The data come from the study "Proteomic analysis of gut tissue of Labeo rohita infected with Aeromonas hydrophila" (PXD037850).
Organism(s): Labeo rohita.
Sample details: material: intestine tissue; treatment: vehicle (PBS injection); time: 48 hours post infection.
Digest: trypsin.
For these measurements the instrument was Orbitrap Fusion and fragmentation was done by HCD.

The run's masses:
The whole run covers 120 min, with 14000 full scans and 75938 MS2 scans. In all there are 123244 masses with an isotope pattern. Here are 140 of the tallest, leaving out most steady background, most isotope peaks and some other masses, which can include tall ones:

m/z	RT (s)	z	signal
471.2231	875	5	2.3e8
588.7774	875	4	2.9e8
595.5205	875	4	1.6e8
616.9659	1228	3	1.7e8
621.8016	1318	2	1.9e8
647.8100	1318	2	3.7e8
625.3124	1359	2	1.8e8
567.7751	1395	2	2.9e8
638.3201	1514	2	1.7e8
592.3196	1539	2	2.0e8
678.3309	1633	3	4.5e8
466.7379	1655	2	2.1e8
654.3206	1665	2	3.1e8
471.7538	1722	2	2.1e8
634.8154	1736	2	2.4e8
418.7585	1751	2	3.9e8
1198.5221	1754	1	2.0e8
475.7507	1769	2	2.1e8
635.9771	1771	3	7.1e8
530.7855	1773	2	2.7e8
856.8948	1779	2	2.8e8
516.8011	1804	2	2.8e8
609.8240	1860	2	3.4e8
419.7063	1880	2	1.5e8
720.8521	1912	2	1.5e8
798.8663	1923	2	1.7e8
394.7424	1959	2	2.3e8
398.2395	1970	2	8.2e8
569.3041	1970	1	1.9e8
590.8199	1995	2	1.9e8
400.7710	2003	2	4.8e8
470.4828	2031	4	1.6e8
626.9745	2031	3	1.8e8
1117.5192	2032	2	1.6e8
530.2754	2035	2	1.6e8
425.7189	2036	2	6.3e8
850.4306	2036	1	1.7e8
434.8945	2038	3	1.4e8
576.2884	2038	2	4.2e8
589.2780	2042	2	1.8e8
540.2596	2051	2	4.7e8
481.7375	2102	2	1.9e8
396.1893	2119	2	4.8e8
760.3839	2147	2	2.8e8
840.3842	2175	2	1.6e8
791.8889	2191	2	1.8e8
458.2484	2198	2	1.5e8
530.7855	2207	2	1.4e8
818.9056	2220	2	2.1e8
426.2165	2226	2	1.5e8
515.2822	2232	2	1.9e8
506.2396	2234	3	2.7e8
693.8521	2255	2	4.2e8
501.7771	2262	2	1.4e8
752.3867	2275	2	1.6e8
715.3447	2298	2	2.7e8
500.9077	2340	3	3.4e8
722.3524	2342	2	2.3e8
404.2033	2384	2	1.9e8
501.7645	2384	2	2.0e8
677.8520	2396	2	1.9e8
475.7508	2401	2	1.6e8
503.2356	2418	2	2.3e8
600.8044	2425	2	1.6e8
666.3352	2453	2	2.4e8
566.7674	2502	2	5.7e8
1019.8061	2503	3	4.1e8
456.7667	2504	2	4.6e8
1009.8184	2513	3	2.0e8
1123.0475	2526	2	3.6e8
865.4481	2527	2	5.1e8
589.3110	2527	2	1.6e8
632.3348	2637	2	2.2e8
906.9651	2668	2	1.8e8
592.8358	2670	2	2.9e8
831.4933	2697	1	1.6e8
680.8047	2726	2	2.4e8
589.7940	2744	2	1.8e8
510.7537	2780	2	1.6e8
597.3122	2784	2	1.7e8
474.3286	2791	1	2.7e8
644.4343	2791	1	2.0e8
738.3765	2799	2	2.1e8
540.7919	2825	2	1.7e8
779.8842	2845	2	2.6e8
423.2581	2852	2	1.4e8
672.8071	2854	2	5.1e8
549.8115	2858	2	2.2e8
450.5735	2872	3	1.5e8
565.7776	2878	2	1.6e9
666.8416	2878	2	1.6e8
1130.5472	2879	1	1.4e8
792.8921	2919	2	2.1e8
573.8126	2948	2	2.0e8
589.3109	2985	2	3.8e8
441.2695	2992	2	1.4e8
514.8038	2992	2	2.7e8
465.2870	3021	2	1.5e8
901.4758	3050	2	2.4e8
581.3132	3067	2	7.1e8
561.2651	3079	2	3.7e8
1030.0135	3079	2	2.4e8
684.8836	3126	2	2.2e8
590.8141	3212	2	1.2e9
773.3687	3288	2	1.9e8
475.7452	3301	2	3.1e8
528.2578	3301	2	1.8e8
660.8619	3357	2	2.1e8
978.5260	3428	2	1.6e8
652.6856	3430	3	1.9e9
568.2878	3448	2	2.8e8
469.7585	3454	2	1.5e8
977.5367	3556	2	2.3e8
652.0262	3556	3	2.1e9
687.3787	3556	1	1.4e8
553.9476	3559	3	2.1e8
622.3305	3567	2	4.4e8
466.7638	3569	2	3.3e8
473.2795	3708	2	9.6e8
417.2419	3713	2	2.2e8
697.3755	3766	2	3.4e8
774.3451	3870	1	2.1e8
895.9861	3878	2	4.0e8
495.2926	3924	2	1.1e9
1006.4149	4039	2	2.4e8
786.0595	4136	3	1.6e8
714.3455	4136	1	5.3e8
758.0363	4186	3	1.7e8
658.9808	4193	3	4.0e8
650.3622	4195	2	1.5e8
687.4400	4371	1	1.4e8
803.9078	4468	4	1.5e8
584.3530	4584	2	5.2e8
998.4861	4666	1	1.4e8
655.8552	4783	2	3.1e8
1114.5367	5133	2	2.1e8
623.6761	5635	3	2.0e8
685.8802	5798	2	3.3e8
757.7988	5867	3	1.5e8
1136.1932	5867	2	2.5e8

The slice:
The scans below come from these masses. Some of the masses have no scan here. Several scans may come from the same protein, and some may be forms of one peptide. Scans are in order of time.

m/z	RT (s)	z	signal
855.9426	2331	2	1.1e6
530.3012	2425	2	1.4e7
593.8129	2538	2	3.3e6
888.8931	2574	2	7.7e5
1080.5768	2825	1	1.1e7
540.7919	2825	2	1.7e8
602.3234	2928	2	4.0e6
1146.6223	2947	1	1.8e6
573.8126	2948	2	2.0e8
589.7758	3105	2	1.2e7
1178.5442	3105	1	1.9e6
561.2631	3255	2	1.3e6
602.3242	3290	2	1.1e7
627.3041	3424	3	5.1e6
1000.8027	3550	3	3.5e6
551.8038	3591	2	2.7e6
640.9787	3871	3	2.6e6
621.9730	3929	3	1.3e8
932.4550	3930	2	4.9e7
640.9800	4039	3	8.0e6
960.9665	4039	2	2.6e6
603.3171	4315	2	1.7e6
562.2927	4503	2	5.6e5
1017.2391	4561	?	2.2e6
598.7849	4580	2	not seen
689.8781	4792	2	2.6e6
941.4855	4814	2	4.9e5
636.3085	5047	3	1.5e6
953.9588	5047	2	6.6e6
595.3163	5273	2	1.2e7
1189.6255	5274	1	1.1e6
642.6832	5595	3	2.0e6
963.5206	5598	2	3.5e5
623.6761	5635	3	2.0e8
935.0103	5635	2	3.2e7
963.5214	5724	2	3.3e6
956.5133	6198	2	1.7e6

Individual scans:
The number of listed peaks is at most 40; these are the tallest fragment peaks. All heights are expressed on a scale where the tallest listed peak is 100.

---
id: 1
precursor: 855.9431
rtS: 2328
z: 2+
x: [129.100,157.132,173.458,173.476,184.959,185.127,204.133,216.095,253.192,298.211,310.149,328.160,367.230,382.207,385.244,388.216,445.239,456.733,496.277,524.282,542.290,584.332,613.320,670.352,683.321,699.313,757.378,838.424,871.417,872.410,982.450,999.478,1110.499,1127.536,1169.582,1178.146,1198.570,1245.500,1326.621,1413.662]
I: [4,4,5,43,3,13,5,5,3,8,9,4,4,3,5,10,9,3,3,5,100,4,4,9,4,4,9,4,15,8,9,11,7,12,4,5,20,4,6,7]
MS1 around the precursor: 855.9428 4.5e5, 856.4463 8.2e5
Possible identities:
1) LALSQAQQNSGAPGPSGK: 99%
Source protein: Luc7 3 (ROHU_029599, A0A498LY40)
Explained peaks: y(1)-H2O at 129.100; a(2) at 157.132; b(2) at 185.127; y(2) at 204.133; SQ internal at 216.095; b(3) at 298.211; QAQ internal at 328.160; b(4)-H2O at 367.230; b(4) at 385.244; y(4) at 388.216; y(5) at 445.239; b(5)-NH3 at 496.277; y(6)-H2O at 524.282; y(6) at 542.290; b(6) at 584.332; y(7) at 613.320; y(8) at 670.352; y(9) at 757.378; y(10) at 871.417; y(11)-NH3 at 982.450; y(11) at 999.478; y(12)-NH3 at 1110.499; y(12) at 1127.536; b(12) at 1169.582; y(13) at 1198.570; y(14) at 1326.621; y(15) at 1413.662

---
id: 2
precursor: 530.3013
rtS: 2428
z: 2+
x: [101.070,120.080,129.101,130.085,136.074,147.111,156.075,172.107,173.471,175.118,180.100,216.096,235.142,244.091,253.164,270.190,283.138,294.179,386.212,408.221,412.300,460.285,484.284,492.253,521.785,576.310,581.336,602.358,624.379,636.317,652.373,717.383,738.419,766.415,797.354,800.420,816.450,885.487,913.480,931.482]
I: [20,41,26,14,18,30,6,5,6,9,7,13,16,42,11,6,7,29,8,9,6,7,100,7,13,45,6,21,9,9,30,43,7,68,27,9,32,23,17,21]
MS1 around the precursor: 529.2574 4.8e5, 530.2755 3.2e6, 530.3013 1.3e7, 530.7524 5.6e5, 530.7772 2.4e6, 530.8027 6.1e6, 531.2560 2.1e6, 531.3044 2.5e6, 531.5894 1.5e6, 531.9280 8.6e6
Possible identities:
1) LRVDPANFK: 99%
Source protein: Hemoglobin subunit alpha (ROHU_017595, A0A498MPP4) (or a close relative)
Explained peaks: F immonium at 120.080; y(1)-H2O at 129.101; y(1)-NH3 at 130.085; y(1) at 147.111; b(2)-NH3 at 253.164; b(2) at 270.190; PAN internal at 283.138; y(2) at 294.179; y(3) at 408.221; b(4) at 484.284; p-NH3++ at 521.785; y(5) at 576.310; b(5) at 581.336; a(6) at 624.379; b(6) at 652.373; a(7) at 738.419; b(7) at 766.415; a(8) at 885.487; b(8) at 913.480

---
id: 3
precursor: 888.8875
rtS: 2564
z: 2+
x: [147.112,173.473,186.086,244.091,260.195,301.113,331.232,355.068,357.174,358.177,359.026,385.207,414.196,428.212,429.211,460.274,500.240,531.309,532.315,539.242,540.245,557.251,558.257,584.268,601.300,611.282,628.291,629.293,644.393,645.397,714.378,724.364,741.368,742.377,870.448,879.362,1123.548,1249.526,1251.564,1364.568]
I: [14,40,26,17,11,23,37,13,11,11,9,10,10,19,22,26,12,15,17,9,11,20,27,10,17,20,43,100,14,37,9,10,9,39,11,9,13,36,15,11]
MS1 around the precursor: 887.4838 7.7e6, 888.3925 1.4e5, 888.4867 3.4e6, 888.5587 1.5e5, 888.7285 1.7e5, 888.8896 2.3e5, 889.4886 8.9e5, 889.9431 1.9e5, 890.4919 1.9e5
Possible identities:
1) NADINPC(cam)IEESDGSQK: 90%
Source protein: Coiled-coil-helix-coiled-coil-helix domain-containing protein 7 (H4Q32_001101, A0ABQ8MHH6)
Explained peaks: y(1) at 147.112; b(2) at 186.086; b(3) at 301.113; b(4) at 414.196; y(8) at 879.362; y(11) at 1249.526

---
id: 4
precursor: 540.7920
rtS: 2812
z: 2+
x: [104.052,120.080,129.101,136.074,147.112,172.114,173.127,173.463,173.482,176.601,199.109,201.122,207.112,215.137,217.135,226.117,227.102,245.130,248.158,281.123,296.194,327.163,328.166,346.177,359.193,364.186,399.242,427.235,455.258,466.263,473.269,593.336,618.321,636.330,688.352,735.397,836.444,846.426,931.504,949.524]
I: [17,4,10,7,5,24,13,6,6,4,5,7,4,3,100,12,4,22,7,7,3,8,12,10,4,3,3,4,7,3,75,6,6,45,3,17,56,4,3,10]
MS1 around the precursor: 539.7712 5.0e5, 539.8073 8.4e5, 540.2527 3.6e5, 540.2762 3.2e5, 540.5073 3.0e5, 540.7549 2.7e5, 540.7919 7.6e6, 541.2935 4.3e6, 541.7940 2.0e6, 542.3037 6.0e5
Possible identities:
1) MLTVYPQTK: 99%
Source protein: Hemoglobin subunit alpha (ROHU_017595, A0A498MPP4) (or a close relative)
Explained peaks: M immonium at 104.052; y(1)-H2O at 129.101; Y immonium at 136.074; y(1) at 147.112; TV-CO internal at 173.127; TV internal at 201.122; LT internal at 215.137; a(2) at 217.135; PQ internal at 226.117; b(2) at 245.130; y(2) at 248.158; PQT internal at 327.163; b(3)-H2O at 328.166; b(3) at 346.177; y(3)-NH3 at 359.193; TVY internal at 364.186; b(4)-H2O at 427.235; y(4)-H2O at 455.258; y(8)-H2O++ at 466.263; y(4) at 473.269; y(5)-H2O at 618.321; y(5) at 636.330; y(6) at 735.397; y(7) at 836.444; y(8) at 949.524

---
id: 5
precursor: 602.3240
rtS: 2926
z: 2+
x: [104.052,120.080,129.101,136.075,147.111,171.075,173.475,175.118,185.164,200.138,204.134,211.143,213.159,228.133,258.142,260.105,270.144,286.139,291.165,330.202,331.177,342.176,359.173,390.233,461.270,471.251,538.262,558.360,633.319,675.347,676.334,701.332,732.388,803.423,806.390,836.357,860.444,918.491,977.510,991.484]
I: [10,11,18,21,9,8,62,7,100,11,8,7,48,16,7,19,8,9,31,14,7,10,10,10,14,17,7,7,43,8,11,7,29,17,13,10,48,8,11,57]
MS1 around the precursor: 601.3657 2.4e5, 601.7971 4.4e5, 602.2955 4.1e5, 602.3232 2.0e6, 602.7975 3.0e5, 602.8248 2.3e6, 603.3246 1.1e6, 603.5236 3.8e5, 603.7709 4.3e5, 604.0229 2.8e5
Possible identities: unidentified

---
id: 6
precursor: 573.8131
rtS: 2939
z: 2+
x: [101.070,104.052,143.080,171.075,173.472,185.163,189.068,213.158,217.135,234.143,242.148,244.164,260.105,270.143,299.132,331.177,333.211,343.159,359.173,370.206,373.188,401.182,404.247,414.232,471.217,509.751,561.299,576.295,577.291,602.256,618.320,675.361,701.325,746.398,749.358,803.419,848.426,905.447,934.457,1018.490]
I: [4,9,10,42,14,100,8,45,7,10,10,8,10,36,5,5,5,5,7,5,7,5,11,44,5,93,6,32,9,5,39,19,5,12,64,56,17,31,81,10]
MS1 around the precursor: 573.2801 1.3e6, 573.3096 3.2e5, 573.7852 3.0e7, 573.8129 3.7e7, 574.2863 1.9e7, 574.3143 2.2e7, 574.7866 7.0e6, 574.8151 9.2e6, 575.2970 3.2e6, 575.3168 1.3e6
Possible identities:
1) VIMGAVGDAVSK: 99%
Source protein: Hemoglobin subunit alpha (ROHU_017595, A0A498MPP4) (or a close relative)
Explained peaks: M immonium at 104.052; a(2) at 185.163; MG internal at 189.068; b(2) at 213.158; y(2) at 234.143; MGA internal at 260.105; y(3) at 333.211; AVGD internal at 343.159; MGAV internal at 359.173; IMGA internal at 373.188; y(4) at 404.247; y(6) at 576.295; y(7) at 675.361; y(8) at 746.398; y(9) at 803.419; y(10) at 934.457

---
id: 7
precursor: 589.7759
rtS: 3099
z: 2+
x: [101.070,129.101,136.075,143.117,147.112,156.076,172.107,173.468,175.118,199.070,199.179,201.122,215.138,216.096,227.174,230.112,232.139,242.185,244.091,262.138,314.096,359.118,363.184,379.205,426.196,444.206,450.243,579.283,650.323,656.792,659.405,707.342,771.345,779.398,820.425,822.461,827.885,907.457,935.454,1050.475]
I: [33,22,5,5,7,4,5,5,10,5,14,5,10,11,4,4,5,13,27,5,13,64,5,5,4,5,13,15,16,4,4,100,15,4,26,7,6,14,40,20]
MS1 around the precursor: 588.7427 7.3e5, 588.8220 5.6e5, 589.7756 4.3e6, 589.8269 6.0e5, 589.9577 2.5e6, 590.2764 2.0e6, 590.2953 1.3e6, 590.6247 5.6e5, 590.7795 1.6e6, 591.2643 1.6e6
Possible identities:
1) (cam)-ADDIGAEAFGR: 85%
Source protein: Hemoglobin subunit alpha (ROHU_017595, A0A498MPP4) (or a close relative)
Explained peaks: a(1) at 101.070; y(1) at 175.118; a(2) at 216.096; y(2) at 232.139; b(2) at 244.091; b(3) at 359.118; y(3) at 379.205; y(4) at 450.243; y(5) at 579.283; y(6) at 650.323; y(7) at 707.342; y(8) at 820.425; y(9) at 935.454; y(10) at 1050.475

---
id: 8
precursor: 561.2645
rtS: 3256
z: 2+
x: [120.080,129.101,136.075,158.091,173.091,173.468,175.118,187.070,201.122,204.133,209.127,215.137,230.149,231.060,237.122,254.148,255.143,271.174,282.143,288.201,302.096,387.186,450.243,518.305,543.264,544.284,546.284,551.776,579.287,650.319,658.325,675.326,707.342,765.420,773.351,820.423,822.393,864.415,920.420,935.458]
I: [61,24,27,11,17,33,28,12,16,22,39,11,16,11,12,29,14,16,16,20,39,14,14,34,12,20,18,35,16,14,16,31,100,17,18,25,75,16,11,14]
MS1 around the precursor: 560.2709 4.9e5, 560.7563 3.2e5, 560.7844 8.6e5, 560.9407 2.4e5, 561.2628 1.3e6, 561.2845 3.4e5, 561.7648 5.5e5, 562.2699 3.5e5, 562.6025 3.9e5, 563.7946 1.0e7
Relative to scan 7, the neutral mass is about 57.02 Da lighter. Shared peaks include that scan's y(1), y(4), y(5), y(6), y(7), y(8) and y(9). Shifted by that mass: that scan's b(2) to 187.070, b(3) to 302.096.
Possible identities:
1) ADDIGAEAFGR: 99%
Source protein: Hemoglobin subunit alpha (ROHU_017595, A0A498MPP4) (or a close relative)
Explained peaks: F immonium at 120.080; y(1)-NH3 at 158.091; y(1) at 175.118; b(2) at 187.070; b(3) at 302.096; y(4) at 450.243; y(5) at 579.287; y(6) at 650.319; y(7) at 707.342; y(8) at 820.423; y(9) at 935.458

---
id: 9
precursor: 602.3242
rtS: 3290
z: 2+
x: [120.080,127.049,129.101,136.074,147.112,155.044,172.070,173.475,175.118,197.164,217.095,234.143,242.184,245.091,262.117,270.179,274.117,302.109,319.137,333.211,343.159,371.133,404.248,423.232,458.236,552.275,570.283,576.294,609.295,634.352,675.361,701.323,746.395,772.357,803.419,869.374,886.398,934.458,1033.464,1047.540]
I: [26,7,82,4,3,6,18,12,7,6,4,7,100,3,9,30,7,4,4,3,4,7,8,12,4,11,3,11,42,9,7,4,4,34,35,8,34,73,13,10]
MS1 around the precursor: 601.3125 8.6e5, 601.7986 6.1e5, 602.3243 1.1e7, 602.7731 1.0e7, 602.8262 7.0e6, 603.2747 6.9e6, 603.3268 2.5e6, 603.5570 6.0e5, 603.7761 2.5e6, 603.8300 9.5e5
Compared with scan 6, this peptide measures about 57.02 Da heavier. Recurring here: scan 6's y(2), y(3), y(4), y(6), y(7), y(8), y(9) and y(10). Shifted by that mass: that scan's b(2) to 270.179.
Possible identities:
1) (cam)-VIMGAVGDAVSK: 85%
Source protein: Hemoglobin subunit alpha (ROHU_017595, A0A498MPP4) (or a close relative)
Explained peaks: a(1) at 129.101; y(1) at 147.112; y(2) at 234.143; a(2) at 242.184; b(2) at 270.179; y(3) at 333.211; AVGD internal at 343.159; y(4) at 404.248; b(4) at 458.236; y(6) at 576.294; y(7) at 675.361; y(8) at 746.395; y(9) at 803.419; y(10) at 934.458; y(11) at 1047.540

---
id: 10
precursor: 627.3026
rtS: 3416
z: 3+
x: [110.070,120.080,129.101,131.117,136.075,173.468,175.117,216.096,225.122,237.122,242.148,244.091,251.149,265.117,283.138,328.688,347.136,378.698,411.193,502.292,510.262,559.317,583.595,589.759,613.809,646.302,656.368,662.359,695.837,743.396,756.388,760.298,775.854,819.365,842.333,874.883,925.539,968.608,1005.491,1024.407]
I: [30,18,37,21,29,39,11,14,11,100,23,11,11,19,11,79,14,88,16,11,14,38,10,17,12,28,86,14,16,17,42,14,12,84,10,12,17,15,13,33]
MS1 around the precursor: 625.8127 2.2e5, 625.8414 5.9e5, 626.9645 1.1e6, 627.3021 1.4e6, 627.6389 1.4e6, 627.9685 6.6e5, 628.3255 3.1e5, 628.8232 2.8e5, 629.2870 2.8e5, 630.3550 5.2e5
Possible identities:
1) TYFSHW(ox)ADLSPGGAQVK: 30%
2) TYFSH(ox)WADLSPGGAQVK: 5%
The peaks do not settle the modification site.
Source protein: Hemoglobin subunit alpha (ROHU_017595, A0A498MPP4) (or a close relative), if the peptide is right
Explained peaks (first sequence): H immonium at 110.070; F immonium at 120.080; y(1)-H2O at 129.101; Y immonium at 136.075; a(2) at 237.122; b(2) at 265.117; PGGA internal at 283.138; y(7)++ at 328.688; PGGAQ internal at 411.193; y(5) at 502.292; PGGAQV internal at 510.262; y(6) at 559.317; y(12)-H2O++ at 613.809; y(7) at 656.368; y(8) at 743.396; b(8) at 1024.407

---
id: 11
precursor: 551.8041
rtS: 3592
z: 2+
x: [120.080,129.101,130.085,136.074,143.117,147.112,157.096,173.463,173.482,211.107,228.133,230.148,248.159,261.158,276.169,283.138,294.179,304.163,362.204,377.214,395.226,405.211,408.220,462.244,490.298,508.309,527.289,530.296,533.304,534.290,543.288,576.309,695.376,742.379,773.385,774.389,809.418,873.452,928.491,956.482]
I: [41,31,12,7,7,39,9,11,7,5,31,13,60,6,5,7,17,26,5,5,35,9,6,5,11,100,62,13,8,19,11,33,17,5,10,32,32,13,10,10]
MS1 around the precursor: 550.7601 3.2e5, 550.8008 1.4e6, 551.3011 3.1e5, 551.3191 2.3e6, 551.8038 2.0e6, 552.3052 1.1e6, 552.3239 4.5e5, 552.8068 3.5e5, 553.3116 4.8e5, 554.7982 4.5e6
Against scan 2, this peptide measures about 43.01 Da heavier. The peaks in common include scan 2's y(1), y(2), y(3) and y(5). Moved by the same mass: that scan's b(4) to 527.289, b(6) to 695.376, b(7) to 809.418, b(8) to 956.482.
Possible identities:
1) (carb)-LRVDPANFK: 85%
Source protein: Hemoglobin subunit alpha (ROHU_017595, A0A498MPP4) (or a close relative)
Explained peaks: F immonium at 120.080; a(1) at 129.101; y(1)-NH3 at 130.085; y(1) at 147.112; b(1) at 157.096; y(2)-H2O at 276.169; PAN internal at 283.138; y(2) at 294.179; b(5)-NH3++ at 304.163; b(7)++ at 405.211; y(3) at 408.220; b(4) at 527.289; p-NH3++ at 543.288; y(5) at 576.309; b(6) at 695.376; y(7)-NH3 at 773.385; b(7) at 809.418; y(8)-H2O at 928.491; b(8) at 956.482

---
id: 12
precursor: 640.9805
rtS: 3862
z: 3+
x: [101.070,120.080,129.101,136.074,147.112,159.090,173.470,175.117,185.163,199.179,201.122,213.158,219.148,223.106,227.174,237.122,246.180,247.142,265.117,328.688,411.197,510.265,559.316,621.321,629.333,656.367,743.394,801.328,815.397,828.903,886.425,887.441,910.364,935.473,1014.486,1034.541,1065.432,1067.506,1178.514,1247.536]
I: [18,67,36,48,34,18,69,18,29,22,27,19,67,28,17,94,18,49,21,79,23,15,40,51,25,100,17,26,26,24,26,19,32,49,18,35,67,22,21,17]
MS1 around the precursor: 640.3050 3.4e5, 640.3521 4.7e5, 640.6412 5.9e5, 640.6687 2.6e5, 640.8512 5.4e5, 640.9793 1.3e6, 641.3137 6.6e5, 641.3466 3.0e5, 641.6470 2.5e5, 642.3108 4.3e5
Possible identities:
1) TYFSH(cam)WADLSPGGAQVK: 30%
2) TYFSHWAD(cam)LSPGGAQVK: 5%
The peaks do not settle the modification site.
Source protein: Hemoglobin subunit alpha (ROHU_017595, A0A498MPP4) (or a close relative), if the peptide is right
Explained peaks (first sequence): Q immonium at 101.070; F immonium at 120.080; y(1)-H2O at 129.101; Y immonium at 136.074; y(1) at 147.112; W immonium at 159.090; LS internal at 201.122; a(2) at 237.122; y(2) at 246.180; b(2) at 265.117; y(7)++ at 328.688; PGGAQ internal at 411.197; PGGAQV internal at 510.265; y(6) at 559.316; y(7) at 656.367; y(8) at 743.394; y(15)++ at 828.903; b(8) at 1065.432; b(9) at 1178.514; b(10)-H2O at 1247.536

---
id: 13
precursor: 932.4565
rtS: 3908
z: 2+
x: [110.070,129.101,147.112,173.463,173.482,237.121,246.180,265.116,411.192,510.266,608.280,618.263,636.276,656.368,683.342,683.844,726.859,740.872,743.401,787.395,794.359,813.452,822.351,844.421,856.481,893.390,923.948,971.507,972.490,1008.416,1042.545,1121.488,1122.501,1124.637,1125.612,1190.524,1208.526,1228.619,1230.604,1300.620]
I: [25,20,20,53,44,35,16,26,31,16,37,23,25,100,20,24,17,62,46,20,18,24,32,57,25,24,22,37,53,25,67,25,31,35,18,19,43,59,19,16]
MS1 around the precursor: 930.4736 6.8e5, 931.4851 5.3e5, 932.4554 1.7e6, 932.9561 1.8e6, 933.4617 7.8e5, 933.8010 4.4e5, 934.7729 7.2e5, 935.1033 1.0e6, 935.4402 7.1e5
Possible identities:
1) TYFSHWADLSPGGAQVK: 99%
Source protein: Hemoglobin subunit alpha (ROHU_017595, A0A498MPP4) (or a close relative)
Explained peaks: H immonium at 110.070; y(1)-H2O at 129.101; y(1) at 147.112; a(2) at 237.121; y(2) at 246.180; b(2) at 265.116; PGGAQ internal at 411.192; PGGAQV internal at 510.266; a(5) at 608.280; b(5)-H2O at 618.263; b(5) at 636.276; y(7) at 656.368; y(13)++ at 683.342; y(13)++ M+1 at 683.844; y(14)++ at 726.859; y(8) at 743.401; a(6) at 794.359; b(6) at 822.351; y(9) at 856.481; b(7) at 893.390; y(10) at 971.507; b(8) at 1008.416; y(11) at 1042.545; b(9) at 1121.488; b(9) M+1 at 1122.501; b(10)-H2O at 1190.524; b(10) at 1208.526; y(12) at 1228.619

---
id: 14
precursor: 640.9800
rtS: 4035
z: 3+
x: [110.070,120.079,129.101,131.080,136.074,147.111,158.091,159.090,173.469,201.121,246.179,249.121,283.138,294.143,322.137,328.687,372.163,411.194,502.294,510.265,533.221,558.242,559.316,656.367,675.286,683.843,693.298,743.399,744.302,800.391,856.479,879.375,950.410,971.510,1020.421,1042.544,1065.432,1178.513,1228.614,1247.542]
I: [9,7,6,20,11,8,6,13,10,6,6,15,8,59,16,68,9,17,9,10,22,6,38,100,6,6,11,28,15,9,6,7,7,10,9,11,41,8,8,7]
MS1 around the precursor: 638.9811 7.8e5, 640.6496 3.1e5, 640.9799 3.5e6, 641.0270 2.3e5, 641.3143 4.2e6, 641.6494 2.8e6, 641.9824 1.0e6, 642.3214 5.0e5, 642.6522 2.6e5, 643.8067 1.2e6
Against scan 13, this peptide measures about 57.02 Da heavier. Shared peaks include scan 13's y(1), y(2), y(7), y(8), y(9), y(10), y(11) and y(12). Shifted by that mass: scan 13's b(2) to 322.137, b(5) to 693.298, b(6) to 879.375, b(7) to 950.410, b(8) to 1065.432.
Possible identities:
1) (cam)-TYFSHWADLSPGGAQVK: 55%
Source protein: Hemoglobin subunit alpha (ROHU_017595, A0A498MPP4) (or a close relative), if the peptide is right
Explained peaks: H immonium at 110.070; F immonium at 120.079; y(1)-H2O at 129.101; a(1) at 131.080; Y immonium at 136.074; y(1) at 147.111; W immonium at 159.090; LS internal at 201.121; y(2) at 246.179; PGGA internal at 283.138; a(2) at 294.143; b(2) at 322.137; y(7)++ at 328.687; FSH internal at 372.163; PGGAQ internal at 411.194; y(5) at 502.294; PGGAQV internal at 510.265; b(8)++ at 533.221; FSHW internal at 558.242; y(6) at 559.316; y(7) at 656.367; b(5)-H2O at 675.286; b(5) at 693.298; y(8) at 743.399; y(15)++ at 800.391; y(9) at 856.479; b(6) at 879.375; b(7) at 950.410; y(10) at 971.510; y(11) at 1042.544; b(8) at 1065.432; b(9) at 1178.513; y(12) at 1228.614; b(10)-H2O at 1247.542

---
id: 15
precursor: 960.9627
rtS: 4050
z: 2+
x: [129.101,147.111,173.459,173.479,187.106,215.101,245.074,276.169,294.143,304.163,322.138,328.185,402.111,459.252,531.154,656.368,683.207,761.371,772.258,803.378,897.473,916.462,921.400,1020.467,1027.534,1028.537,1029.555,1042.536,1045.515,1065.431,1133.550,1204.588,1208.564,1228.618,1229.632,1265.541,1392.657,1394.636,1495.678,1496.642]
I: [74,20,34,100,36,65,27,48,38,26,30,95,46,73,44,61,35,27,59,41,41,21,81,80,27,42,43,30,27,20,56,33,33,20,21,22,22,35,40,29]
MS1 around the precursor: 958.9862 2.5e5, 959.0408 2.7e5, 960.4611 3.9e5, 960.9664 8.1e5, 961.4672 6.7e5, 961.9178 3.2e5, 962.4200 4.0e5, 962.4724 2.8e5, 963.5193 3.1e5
Possible identities: not identified

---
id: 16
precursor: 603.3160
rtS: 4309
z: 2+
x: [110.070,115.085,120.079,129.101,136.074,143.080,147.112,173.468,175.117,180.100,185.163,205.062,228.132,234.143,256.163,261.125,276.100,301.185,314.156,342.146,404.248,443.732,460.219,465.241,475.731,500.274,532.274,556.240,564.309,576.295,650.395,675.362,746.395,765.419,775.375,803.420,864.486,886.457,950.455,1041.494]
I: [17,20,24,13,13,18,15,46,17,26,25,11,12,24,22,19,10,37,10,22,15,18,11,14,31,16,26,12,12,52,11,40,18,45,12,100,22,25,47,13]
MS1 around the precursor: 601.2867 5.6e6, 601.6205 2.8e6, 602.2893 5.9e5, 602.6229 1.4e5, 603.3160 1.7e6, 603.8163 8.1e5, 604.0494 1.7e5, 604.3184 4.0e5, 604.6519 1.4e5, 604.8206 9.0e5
Compared with scan 9, the neutral mass is about 1.98 Da heavier. The peaks in common include scan 9's y(1), y(2), y(4), y(6), y(7), y(8) and y(9). Shifted by that mass: scan 9's b(4) to 460.219.
Possible identities:
1) (carb)-VIM(ox)GAVGDAVSK: 65%
Source protein: Hemoglobin subunit alpha (ROHU_017595, A0A498MPP4) (or a close relative), if the peptide is right
Explained peaks: a(1) at 115.085; y(1)-H2O at 129.101; b(1) at 143.080; y(1) at 147.112; M(ox)G internal at 205.062; GAV internal at 228.132; y(2) at 234.143; b(2) at 256.163; IM(ox) internal at 261.125; M(ox)GA internal at 276.100; y(4) at 404.248; y(10)-CH4SO++ at 443.732; b(4) at 460.219; y(10)++ at 475.731; y(11)-CH4SO++ at 500.274; y(11)++ at 532.274; y(6) at 576.295; y(7) at 675.362; y(8) at 746.395; y(9) at 803.420; y(10)-CH4SO at 886.457; y(10) at 950.455; b(11)-H2O at 1041.494

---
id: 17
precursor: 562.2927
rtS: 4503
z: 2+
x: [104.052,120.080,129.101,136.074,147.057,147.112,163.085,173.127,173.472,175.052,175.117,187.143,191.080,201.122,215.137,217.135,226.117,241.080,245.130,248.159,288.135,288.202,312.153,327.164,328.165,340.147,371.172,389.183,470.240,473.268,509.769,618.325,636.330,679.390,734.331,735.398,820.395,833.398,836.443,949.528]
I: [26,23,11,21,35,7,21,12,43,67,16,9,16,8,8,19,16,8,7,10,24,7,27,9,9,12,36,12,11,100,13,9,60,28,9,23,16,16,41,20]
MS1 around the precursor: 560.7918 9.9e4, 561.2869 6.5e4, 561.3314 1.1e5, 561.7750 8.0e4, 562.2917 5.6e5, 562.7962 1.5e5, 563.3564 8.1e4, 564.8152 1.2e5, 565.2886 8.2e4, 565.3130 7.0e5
Compared with scan 4, this peptide measures about 43.00 Da heavier. The peaks in common include that scan's y(1), y(2), y(4), y(5), y(6), y(7) and y(8). Moved by the same mass: scan 4's b(2) to 288.135, b(3) to 389.183.
Possible identities:
1) (carb)-MLTVYPQTK: 90%
Source protein: Hemoglobin subunit alpha (ROHU_017595, A0A498MPP4) (or a close relative)
Explained peaks: M immonium at 104.052; y(1)-H2O at 129.101; Y immonium at 136.074; a(1) at 147.057; y(1) at 147.112; TV-CO internal at 173.127; b(1) at 175.052; LT-CO internal at 187.143; TV internal at 201.122; LT internal at 215.137; PQ internal at 226.117; y(2) at 248.159; b(2) at 288.135; PQT internal at 327.164; b(3)-H2O at 371.172; b(3) at 389.183; b(4)-H2O at 470.240; y(4) at 473.268; y(5)-H2O at 618.325; y(5) at 636.330; y(6) at 735.398; y(7) at 836.443; y(8) at 949.528

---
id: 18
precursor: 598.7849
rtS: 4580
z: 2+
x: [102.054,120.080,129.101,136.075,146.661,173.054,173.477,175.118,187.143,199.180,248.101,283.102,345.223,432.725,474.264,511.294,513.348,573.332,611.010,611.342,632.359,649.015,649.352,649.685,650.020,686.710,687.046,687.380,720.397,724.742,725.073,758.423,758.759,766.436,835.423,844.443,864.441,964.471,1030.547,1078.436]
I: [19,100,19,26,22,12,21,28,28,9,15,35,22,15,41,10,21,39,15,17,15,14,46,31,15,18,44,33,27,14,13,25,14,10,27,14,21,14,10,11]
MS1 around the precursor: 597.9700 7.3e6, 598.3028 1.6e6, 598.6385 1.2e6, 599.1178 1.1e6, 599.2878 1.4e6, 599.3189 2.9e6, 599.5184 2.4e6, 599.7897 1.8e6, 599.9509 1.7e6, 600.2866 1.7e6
Possible identities:
1) TMEM(ox)LTEAVR: 75%
Source protein: Ryanodine receptor 2 (ROHU_031590, A0A498LMF6), if the peptide is right
Explained peaks: E immonium at 102.054; y(1) at 175.118; y(3) at 345.223; y(4) at 474.264; y(7) at 835.423; y(8) at 964.471

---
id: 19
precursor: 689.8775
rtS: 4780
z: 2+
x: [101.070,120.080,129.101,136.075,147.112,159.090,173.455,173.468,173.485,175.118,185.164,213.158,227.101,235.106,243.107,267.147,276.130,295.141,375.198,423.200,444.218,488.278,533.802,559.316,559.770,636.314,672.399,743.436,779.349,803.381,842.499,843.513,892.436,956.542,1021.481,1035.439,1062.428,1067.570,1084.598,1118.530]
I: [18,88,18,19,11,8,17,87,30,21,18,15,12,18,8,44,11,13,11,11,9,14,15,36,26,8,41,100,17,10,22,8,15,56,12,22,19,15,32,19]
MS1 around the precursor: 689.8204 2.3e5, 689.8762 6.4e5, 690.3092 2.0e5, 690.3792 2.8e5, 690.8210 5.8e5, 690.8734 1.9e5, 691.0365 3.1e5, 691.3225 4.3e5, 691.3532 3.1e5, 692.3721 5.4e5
Possible identities:
1) FFQNVALALAER: 99%
Source protein: Hemoglobin subunit alpha (ROHU_017595, A0A498MPP4) (or a close relative)
Explained peaks: Q immonium at 101.070; F immonium at 120.080; y(1) at 175.118; QN internal at 243.107; a(2) at 267.147; FQ internal at 276.130; b(2) at 295.141; y(3) at 375.198; b(3) at 423.200; y(4) at 488.278; y(10)-H2O++ at 533.802; y(5) at 559.316; b(5) at 636.314; y(6) at 672.399; y(7) at 743.436; y(8) at 842.499; y(9) at 956.542; y(10)-NH3 at 1067.570; y(10) at 1084.598

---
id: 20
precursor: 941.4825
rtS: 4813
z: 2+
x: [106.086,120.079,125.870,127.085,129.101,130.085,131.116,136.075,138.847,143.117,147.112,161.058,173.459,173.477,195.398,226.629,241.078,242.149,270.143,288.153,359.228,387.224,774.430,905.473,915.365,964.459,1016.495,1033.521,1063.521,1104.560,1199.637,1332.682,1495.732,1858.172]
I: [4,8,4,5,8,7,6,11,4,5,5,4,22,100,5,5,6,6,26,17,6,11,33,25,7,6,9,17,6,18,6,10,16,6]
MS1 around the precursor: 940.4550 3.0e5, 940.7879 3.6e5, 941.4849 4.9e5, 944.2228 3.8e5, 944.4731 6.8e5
Possible identities:
1) SSLVYDLAQMPTGTTGIK: 90%
Source protein: Heat shock 70 kDa 4-like protein (ROHU_019089, A0A498N2T4)
Explained peaks: y(1)-H2O at 129.101; y(1)-NH3 at 130.085; Y immonium at 136.075; y(1) at 147.112; b(3)-H2O at 270.143; b(3) at 288.153; a(4) at 359.228; b(4) at 387.224; y(8) at 774.430; y(9) at 905.473; y(10)-NH3 at 1016.495; y(10) at 1033.521; y(11) at 1104.560; y(12)-H2O at 1199.637; y(13) at 1332.682; y(14) at 1495.732

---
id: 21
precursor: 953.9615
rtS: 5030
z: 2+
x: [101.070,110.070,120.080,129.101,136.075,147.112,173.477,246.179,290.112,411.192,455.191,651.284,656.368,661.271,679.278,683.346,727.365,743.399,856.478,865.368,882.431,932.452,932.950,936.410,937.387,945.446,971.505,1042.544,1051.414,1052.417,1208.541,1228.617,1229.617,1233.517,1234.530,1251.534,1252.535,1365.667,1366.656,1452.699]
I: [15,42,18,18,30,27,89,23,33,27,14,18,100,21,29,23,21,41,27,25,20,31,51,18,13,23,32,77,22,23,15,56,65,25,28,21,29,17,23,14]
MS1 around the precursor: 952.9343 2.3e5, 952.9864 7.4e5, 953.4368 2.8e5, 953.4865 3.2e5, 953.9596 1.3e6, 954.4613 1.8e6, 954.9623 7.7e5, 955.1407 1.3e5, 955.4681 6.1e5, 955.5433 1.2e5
Compared with scan 13, this peptide measures about 43.01 Da heavier. The peaks in common include scan 13's y(2), y(7), y(8), y(9), y(10), y(11), y(12) and y(13)++. Shifted by that mass: scan 13's b(5) to 679.278, b(6) to 865.368, b(7) to 936.410, b(8) to 1051.414, b(10) to 1251.534.
Possible identities:
1) (carb)-TYFSHWADLSPGGAQVK: 90%
Source protein: Hemoglobin subunit alpha (ROHU_017595, A0A498MPP4) (or a close relative)
Explained peaks: Q immonium at 101.070; H immonium at 110.070; F immonium at 120.080; y(1)-H2O at 129.101; Y immonium at 136.075; y(1) at 147.112; y(2) at 246.179; b(2)-H2O at 290.112; b(3) at 455.191; a(5) at 651.284; y(7) at 656.368; b(5)-H2O at 661.271; b(5) at 679.278; y(13)++ at 683.346; y(8) at 743.399; y(9) at 856.478; b(6) at 865.368; b(7) at 936.410; p-NH3++ at 945.446; y(10) at 971.505; y(11) at 1042.544; b(8) at 1051.414; b(8) M+1 at 1052.417; y(12) at 1228.617; y(12) M+1 at 1229.617; b(10)-H2O at 1233.517; b(10)-H2O M+1 at 1234.530; b(10) at 1251.534; b(10) M+1 at 1252.535; y(13) at 1365.667; y(14) at 1452.699

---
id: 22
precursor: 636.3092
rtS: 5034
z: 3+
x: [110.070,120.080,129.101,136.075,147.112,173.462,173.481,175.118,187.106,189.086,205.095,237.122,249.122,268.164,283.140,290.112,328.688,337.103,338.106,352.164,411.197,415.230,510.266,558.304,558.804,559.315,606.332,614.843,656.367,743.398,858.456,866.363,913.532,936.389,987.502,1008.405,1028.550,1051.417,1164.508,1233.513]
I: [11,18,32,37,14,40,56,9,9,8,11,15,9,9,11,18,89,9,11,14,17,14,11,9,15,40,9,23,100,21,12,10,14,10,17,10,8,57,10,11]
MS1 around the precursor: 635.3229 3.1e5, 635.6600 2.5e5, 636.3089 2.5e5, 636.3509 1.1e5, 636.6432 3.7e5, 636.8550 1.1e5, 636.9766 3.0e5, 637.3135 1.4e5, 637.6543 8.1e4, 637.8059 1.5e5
Possible identities:
1) (carb)-TYFSHWADLSPGGAQVK: 40%
Source protein: Hemoglobin subunit alpha (ROHU_017595, A0A498MPP4) (or a close relative), if the peptide is right
Explained peaks: H immonium at 110.070; F immonium at 120.080; y(1)-H2O at 129.101; Y immonium at 136.075; y(1) at 147.112; PGGA internal at 283.140; b(2)-H2O at 290.112; y(7)++ at 328.688; PGGAQ internal at 411.197; PGGAQV internal at 510.266; y(6) at 559.315; y(7) at 656.367; y(8) at 743.398; b(7) at 936.389; b(8) at 1051.417; b(9) at 1164.508; b(10)-H2O at 1233.513

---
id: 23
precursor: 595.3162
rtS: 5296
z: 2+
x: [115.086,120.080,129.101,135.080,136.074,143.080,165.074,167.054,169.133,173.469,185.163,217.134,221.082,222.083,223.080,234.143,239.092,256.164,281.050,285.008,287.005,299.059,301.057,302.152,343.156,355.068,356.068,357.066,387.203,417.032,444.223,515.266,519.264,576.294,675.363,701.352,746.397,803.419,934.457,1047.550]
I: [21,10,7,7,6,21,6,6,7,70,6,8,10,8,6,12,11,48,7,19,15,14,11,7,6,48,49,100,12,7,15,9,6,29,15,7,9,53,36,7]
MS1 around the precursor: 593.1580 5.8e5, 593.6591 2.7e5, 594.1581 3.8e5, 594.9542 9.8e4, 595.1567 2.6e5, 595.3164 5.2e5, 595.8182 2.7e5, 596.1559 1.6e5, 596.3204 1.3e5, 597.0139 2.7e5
Compared with scan 9, the neutral mass is about 14.02 Da lighter. Shared peaks include that scan's y(2), y(6), y(7), y(8), y(9), y(10) and y(11). Shifted by that mass: scan 9's b(2) to 256.164, b(4) to 444.223.
Possible identities:
1) (carb)-VIMGAVGDAVSK: 85%
Source protein: Hemoglobin subunit alpha (ROHU_017595, A0A498MPP4) (or a close relative)
Explained peaks: a(1) at 115.086; y(1)-H2O at 129.101; b(1) at 143.080; y(2) at 234.143; b(2) at 256.164; IMG internal at 302.152; AVGD internal at 343.156; b(3) at 387.203; b(4) at 444.223; b(5) at 515.266; y(6) at 576.294; y(7) at 675.363; y(8) at 746.397; y(9) at 803.419; y(10) at 934.457; y(11) at 1047.550

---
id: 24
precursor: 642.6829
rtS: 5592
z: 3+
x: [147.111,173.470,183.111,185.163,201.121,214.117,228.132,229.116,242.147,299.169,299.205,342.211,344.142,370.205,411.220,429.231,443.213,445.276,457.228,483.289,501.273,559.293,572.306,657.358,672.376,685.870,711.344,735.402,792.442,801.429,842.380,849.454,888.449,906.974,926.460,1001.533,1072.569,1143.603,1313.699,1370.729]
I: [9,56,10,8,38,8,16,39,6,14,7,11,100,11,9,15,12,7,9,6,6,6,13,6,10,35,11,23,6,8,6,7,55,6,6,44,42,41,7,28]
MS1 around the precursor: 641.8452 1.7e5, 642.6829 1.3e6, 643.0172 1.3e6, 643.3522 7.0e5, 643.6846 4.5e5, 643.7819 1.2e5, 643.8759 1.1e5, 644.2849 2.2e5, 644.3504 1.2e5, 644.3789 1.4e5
Possible identities:
1) IDDLVGGLAALSELH(cam)AFK: 85%
Source protein: Hemoglobin subunit alpha (ROHU_017595, A0A498MPP4) (or a close relative)
Explained peaks: y(1) at 147.111; y(3)++ at 183.111; a(2) at 201.121; VGG internal at 214.117; GGL internal at 228.132; b(2) at 229.116; GLA internal at 242.147; GGLA internal at 299.169; b(3) at 344.142; a(4) at 429.231; DDLV internal at 443.213; b(4) at 457.228; y(8)++ at 501.273; y(4) at 559.293; y(10)++ at 572.306; y(12)++ at 657.358; y(5) at 672.376; y(13)++ at 685.870; y(14)++ at 735.402; y(16)++ at 849.454; y(7) at 888.449; y(17)++ at 906.974; y(8) at 1001.533; y(9) at 1072.569; y(10) at 1143.603; y(12) at 1313.699; y(13) at 1370.729

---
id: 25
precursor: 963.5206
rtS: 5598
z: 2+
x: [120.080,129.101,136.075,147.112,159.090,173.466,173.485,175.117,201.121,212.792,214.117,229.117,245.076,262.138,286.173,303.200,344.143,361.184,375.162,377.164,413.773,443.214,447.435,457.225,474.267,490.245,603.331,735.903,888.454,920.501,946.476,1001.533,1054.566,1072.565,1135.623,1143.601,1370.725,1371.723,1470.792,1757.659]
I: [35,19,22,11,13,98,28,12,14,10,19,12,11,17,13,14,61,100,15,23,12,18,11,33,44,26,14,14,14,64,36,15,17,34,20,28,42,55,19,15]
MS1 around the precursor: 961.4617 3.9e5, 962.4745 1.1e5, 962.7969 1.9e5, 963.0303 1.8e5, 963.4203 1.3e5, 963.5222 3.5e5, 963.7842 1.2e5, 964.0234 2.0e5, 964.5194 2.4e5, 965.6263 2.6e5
Same neutral mass as scan 24, in a different charge state and at about the same time. Shared peaks include that scan's b(3), b(4), y(1), y(7), y(8), y(9), y(10) and y(13).
Possible identities:
1) IDDLVGGLAALSELH(cam)AFK: 60%
2) IDDLVGGLAALSE(cam)LHAFK: 15%
The peaks do not settle the modification site.
Source protein: Hemoglobin subunit alpha (ROHU_017595, A0A498MPP4) (or a close relative), if the peptide is right
Explained peaks (first sequence): F immonium at 120.080; y(1)-H2O at 129.101; y(1) at 147.112; a(2) at 201.121; VGG internal at 214.117; b(2) at 229.117; b(3) at 344.143; b(4) at 457.225; y(7) at 888.454; y(8) at 1001.533; y(9)-H2O at 1054.566; y(9) at 1072.565; y(10) at 1143.601; y(13) at 1370.725; y(13) M+1 at 1371.723

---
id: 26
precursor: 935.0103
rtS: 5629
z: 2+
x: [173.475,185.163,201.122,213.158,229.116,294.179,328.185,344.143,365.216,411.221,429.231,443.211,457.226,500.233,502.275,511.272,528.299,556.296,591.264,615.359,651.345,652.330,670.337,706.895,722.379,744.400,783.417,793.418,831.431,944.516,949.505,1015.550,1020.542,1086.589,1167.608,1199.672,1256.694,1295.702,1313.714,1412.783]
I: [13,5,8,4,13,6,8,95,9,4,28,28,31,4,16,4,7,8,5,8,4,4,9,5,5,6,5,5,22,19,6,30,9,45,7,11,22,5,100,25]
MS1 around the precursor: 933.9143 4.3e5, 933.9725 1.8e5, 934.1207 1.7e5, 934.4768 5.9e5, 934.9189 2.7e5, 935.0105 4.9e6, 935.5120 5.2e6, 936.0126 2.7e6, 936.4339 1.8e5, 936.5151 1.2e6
Relative to scan 24, the neutral mass is about 57.02 Da lighter. The peaks in common include that scan's b(2), b(3) and b(4). Moved by the same mass: that scan's y(4) to 502.275, y(5) to 615.359, y(7) to 831.431, y(8) to 944.516, y(9) to 1015.550.
Possible identities:
1) IDDLVGGLAALSELHAFK: 99%
Source protein: Hemoglobin subunit alpha (ROHU_017595, A0A498MPP4) (or a close relative)
Explained peaks: LV-CO internal at 185.163; a(2) at 201.122; LV internal at 213.158; b(2) at 229.116; y(2) at 294.179; DLV internal at 328.185; b(3) at 344.143; y(3) at 365.216; a(4) at 429.231; DDLV internal at 443.211; b(4) at 457.226; y(4) at 502.275; a(5) at 528.299; b(5) at 556.296; y(5) at 615.359; b(7)-H2O at 652.330; b(7) at 670.337; y(14)++ at 706.895; y(6) at 744.400; b(8) at 783.417; y(7) at 831.431; y(8) at 944.516; y(9) at 1015.550; y(10) at 1086.589; y(11) at 1199.672; y(12) at 1256.694; y(13)-H2O at 1295.702; y(13) at 1313.714; y(14) at 1412.783

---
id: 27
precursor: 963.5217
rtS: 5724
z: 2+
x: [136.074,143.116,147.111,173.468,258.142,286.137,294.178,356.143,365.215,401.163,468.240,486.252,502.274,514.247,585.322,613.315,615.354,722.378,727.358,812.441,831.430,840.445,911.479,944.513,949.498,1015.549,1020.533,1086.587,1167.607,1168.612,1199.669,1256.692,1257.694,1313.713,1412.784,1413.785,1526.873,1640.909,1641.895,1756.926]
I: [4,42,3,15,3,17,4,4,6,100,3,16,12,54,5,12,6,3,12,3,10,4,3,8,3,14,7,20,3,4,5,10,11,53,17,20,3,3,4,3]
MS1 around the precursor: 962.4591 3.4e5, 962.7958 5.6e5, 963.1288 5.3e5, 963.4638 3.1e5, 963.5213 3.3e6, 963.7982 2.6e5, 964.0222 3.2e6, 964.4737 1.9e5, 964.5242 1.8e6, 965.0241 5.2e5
Against scan 26, the neutral mass is about 57.02 Da heavier. The peaks in common include that scan's y(7), y(8), y(9), y(10), y(11), y(12), y(13) and y(14). Moved by the same mass: that scan's b(2) to 286.137, b(3) to 401.163, b(4) to 514.247, b(5) to 613.315, b(7) to 727.358.
Possible identities:
1) (cam)-IDDLVGGLAALSELHAFK: 75%
Source protein: Hemoglobin subunit alpha (ROHU_017595, A0A498MPP4) (or a close relative), if the peptide is right
Explained peaks: a(1) at 143.116; y(1) at 147.111; a(2) at 258.142; b(2) at 286.137; y(2) at 294.178; y(3) at 365.215; b(3) at 401.163; a(4) at 486.252; y(4) at 502.274; b(4) at 514.247; a(5) at 585.322; b(5) at 613.315; y(5) at 615.354; b(7) at 727.358; y(16)-NH3++ at 812.441; y(7) at 831.430; b(8) at 840.445; b(9) at 911.479; y(8) at 944.513; y(9) at 1015.549; y(10) at 1086.587; y(11) at 1199.669; y(12) at 1256.692; y(12) M+1 at 1257.694; y(13) at 1313.713; y(14) at 1412.784; y(14) M+1 at 1413.785

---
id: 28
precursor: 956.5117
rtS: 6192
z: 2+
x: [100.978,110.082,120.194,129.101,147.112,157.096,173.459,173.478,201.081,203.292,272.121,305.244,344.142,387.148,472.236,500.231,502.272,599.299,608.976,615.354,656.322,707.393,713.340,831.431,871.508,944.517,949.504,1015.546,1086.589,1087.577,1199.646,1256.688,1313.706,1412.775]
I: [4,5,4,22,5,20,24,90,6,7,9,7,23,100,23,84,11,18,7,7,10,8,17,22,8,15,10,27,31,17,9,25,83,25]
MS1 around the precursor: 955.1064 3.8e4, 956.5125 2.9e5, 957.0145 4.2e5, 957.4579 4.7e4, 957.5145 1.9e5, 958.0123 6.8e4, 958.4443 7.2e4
Against scan 26, the neutral mass is about 43.00 Da heavier. Shared peaks include scan 26's y(5), y(7), y(8), y(9), y(10), y(12), y(13) and y(14). Moved by the same mass: that scan's b(2) to 272.121, b(3) to 387.148, b(4) to 500.231, b(5) to 599.299, b(7) to 713.340.
Possible identities:
1) (carb)-IDDLVGGLAALSELHAFK: 90%
Source protein: Hemoglobin subunit alpha (ROHU_017595, A0A498MPP4) (or a close relative)
Explained peaks: a(1) at 129.101; y(1) at 147.112; b(1) at 157.096; b(2) at 272.121; DDL internal at 344.142; b(3) at 387.148; a(4) at 472.236; b(4) at 500.231; y(4) at 502.272; b(5) at 599.299; y(5) at 615.354; b(6) at 656.322; b(7) at 713.340; y(7) at 831.431; y(8) at 944.517; y(9) at 1015.546; y(10) at 1086.589; y(12) at 1256.688; y(13) at 1313.706; y(14) at 1412.775

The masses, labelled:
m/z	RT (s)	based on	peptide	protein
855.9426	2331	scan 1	LALSQAQQNSGAPGPSGK	Luc7 3 (A0A498LY40)
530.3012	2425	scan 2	LRVDPANFK	Hemoglobin subunit alpha (A0A498MPP4) (or a close relative)
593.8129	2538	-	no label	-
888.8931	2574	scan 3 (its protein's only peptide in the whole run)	NADINPC(cam)IEESDGSQK	Coiled-coil-helix-coiled-coil-helix domain-containing protein 7 (A0ABQ8MHH6) (rests on one peptide)
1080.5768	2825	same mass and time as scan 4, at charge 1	MLTVYPQTK	Hemoglobin subunit alpha (A0A498MPP4) (or a close relative)
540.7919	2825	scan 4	MLTVYPQTK	Hemoglobin subunit alpha (A0A498MPP4) (or a close relative)
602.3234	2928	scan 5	no label	-
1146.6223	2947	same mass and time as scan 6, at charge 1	VIMGAVGDAVSK	Hemoglobin subunit alpha (A0A498MPP4) (or a close relative)
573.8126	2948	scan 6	VIMGAVGDAVSK	Hemoglobin subunit alpha (A0A498MPP4) (or a close relative)
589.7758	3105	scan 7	(cam)-ADDIGAEAFGR	Hemoglobin subunit alpha (A0A498MPP4) (or a close relative)
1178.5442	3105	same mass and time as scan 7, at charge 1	(cam)-ADDIGAEAFGR	Hemoglobin subunit alpha (A0A498MPP4) (or a close relative)
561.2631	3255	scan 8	ADDIGAEAFGR	Hemoglobin subunit alpha (A0A498MPP4) (or a close relative)
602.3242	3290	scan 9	(cam)-VIMGAVGDAVSK	Hemoglobin subunit alpha (A0A498MPP4) (or a close relative)
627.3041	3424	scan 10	TYFSHW(ox)ADLSPGGAQVK (only a guess)	Hemoglobin subunit alpha (A0A498MPP4) (or a close relative), if the peptide is right
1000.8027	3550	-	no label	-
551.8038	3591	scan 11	(carb)-LRVDPANFK	Hemoglobin subunit alpha (A0A498MPP4) (or a close relative)
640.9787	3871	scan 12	TYFSH(cam)WADLSPGGAQVK (only a guess)	Hemoglobin subunit alpha (A0A498MPP4) (or a close relative), if the peptide is right
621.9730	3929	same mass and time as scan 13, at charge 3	TYFSHWADLSPGGAQVK	Hemoglobin subunit alpha (A0A498MPP4) (or a close relative)
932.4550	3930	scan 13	TYFSHWADLSPGGAQVK	Hemoglobin subunit alpha (A0A498MPP4) (or a close relative)
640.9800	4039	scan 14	(cam)-TYFSHWADLSPGGAQVK (uncertain)	Hemoglobin subunit alpha (A0A498MPP4) (or a close relative), if the peptide is right
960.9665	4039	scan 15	no label	-
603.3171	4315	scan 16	(carb)-VIM(ox)GAVGDAVSK (uncertain)	Hemoglobin subunit alpha (A0A498MPP4) (or a close relative), if the peptide is right
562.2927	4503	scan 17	(carb)-MLTVYPQTK	Hemoglobin subunit alpha (A0A498MPP4) (or a close relative)
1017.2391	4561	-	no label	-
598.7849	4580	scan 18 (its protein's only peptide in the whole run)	TMEM(ox)LTEAVR (uncertain)	Ryanodine receptor 2 (A0A498LMF6), if the peptide is right (rests on one peptide)
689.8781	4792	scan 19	FFQNVALALAER	Hemoglobin subunit alpha (A0A498MPP4) (or a close relative)
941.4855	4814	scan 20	SSLVYDLAQMPTGTTGIK	Heat shock 70 kDa 4-like protein (A0A498N2T4)
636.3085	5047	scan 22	(carb)-TYFSHWADLSPGGAQVK (only a guess)	Hemoglobin subunit alpha (A0A498MPP4) (or a close relative), if the peptide is right
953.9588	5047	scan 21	(carb)-TYFSHWADLSPGGAQVK	Hemoglobin subunit alpha (A0A498MPP4) (or a close relative)
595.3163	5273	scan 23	(carb)-VIMGAVGDAVSK	Hemoglobin subunit alpha (A0A498MPP4) (or a close relative)
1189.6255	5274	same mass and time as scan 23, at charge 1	(carb)-VIMGAVGDAVSK	Hemoglobin subunit alpha (A0A498MPP4) (or a close relative)
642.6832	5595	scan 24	IDDLVGGLAALSELH(cam)AFK	Hemoglobin subunit alpha (A0A498MPP4) (or a close relative)
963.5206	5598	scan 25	IDDLVGGLAALSELH(cam)AFK (uncertain)	Hemoglobin subunit alpha (A0A498MPP4) (or a close relative), if the peptide is right
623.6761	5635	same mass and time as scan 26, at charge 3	IDDLVGGLAALSELHAFK	Hemoglobin subunit alpha (A0A498MPP4) (or a close relative)
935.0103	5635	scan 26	IDDLVGGLAALSELHAFK	Hemoglobin subunit alpha (A0A498MPP4) (or a close relative)
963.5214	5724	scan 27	(cam)-IDDLVGGLAALSELHAFK (uncertain)	Hemoglobin subunit alpha (A0A498MPP4) (or a close relative), if the peptide is right
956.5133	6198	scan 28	(carb)-IDDLVGGLAALSELHAFK	Hemoglobin subunit alpha (A0A498MPP4) (or a close relative)

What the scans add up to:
- Scans 2, 4, 6, 7, 8, 9, 11, 13, 17, 19, 21, 23, 24, 26 and 28: 7 peptides of Hemoglobin subunit alpha (ROHU_017595, A0A498MPP4). These scans cover residues 22-58, 63-101 and 130-141 of its 143 residues. Scans 10, 12, 14, 16, 22, 25 and 27 may belong here too.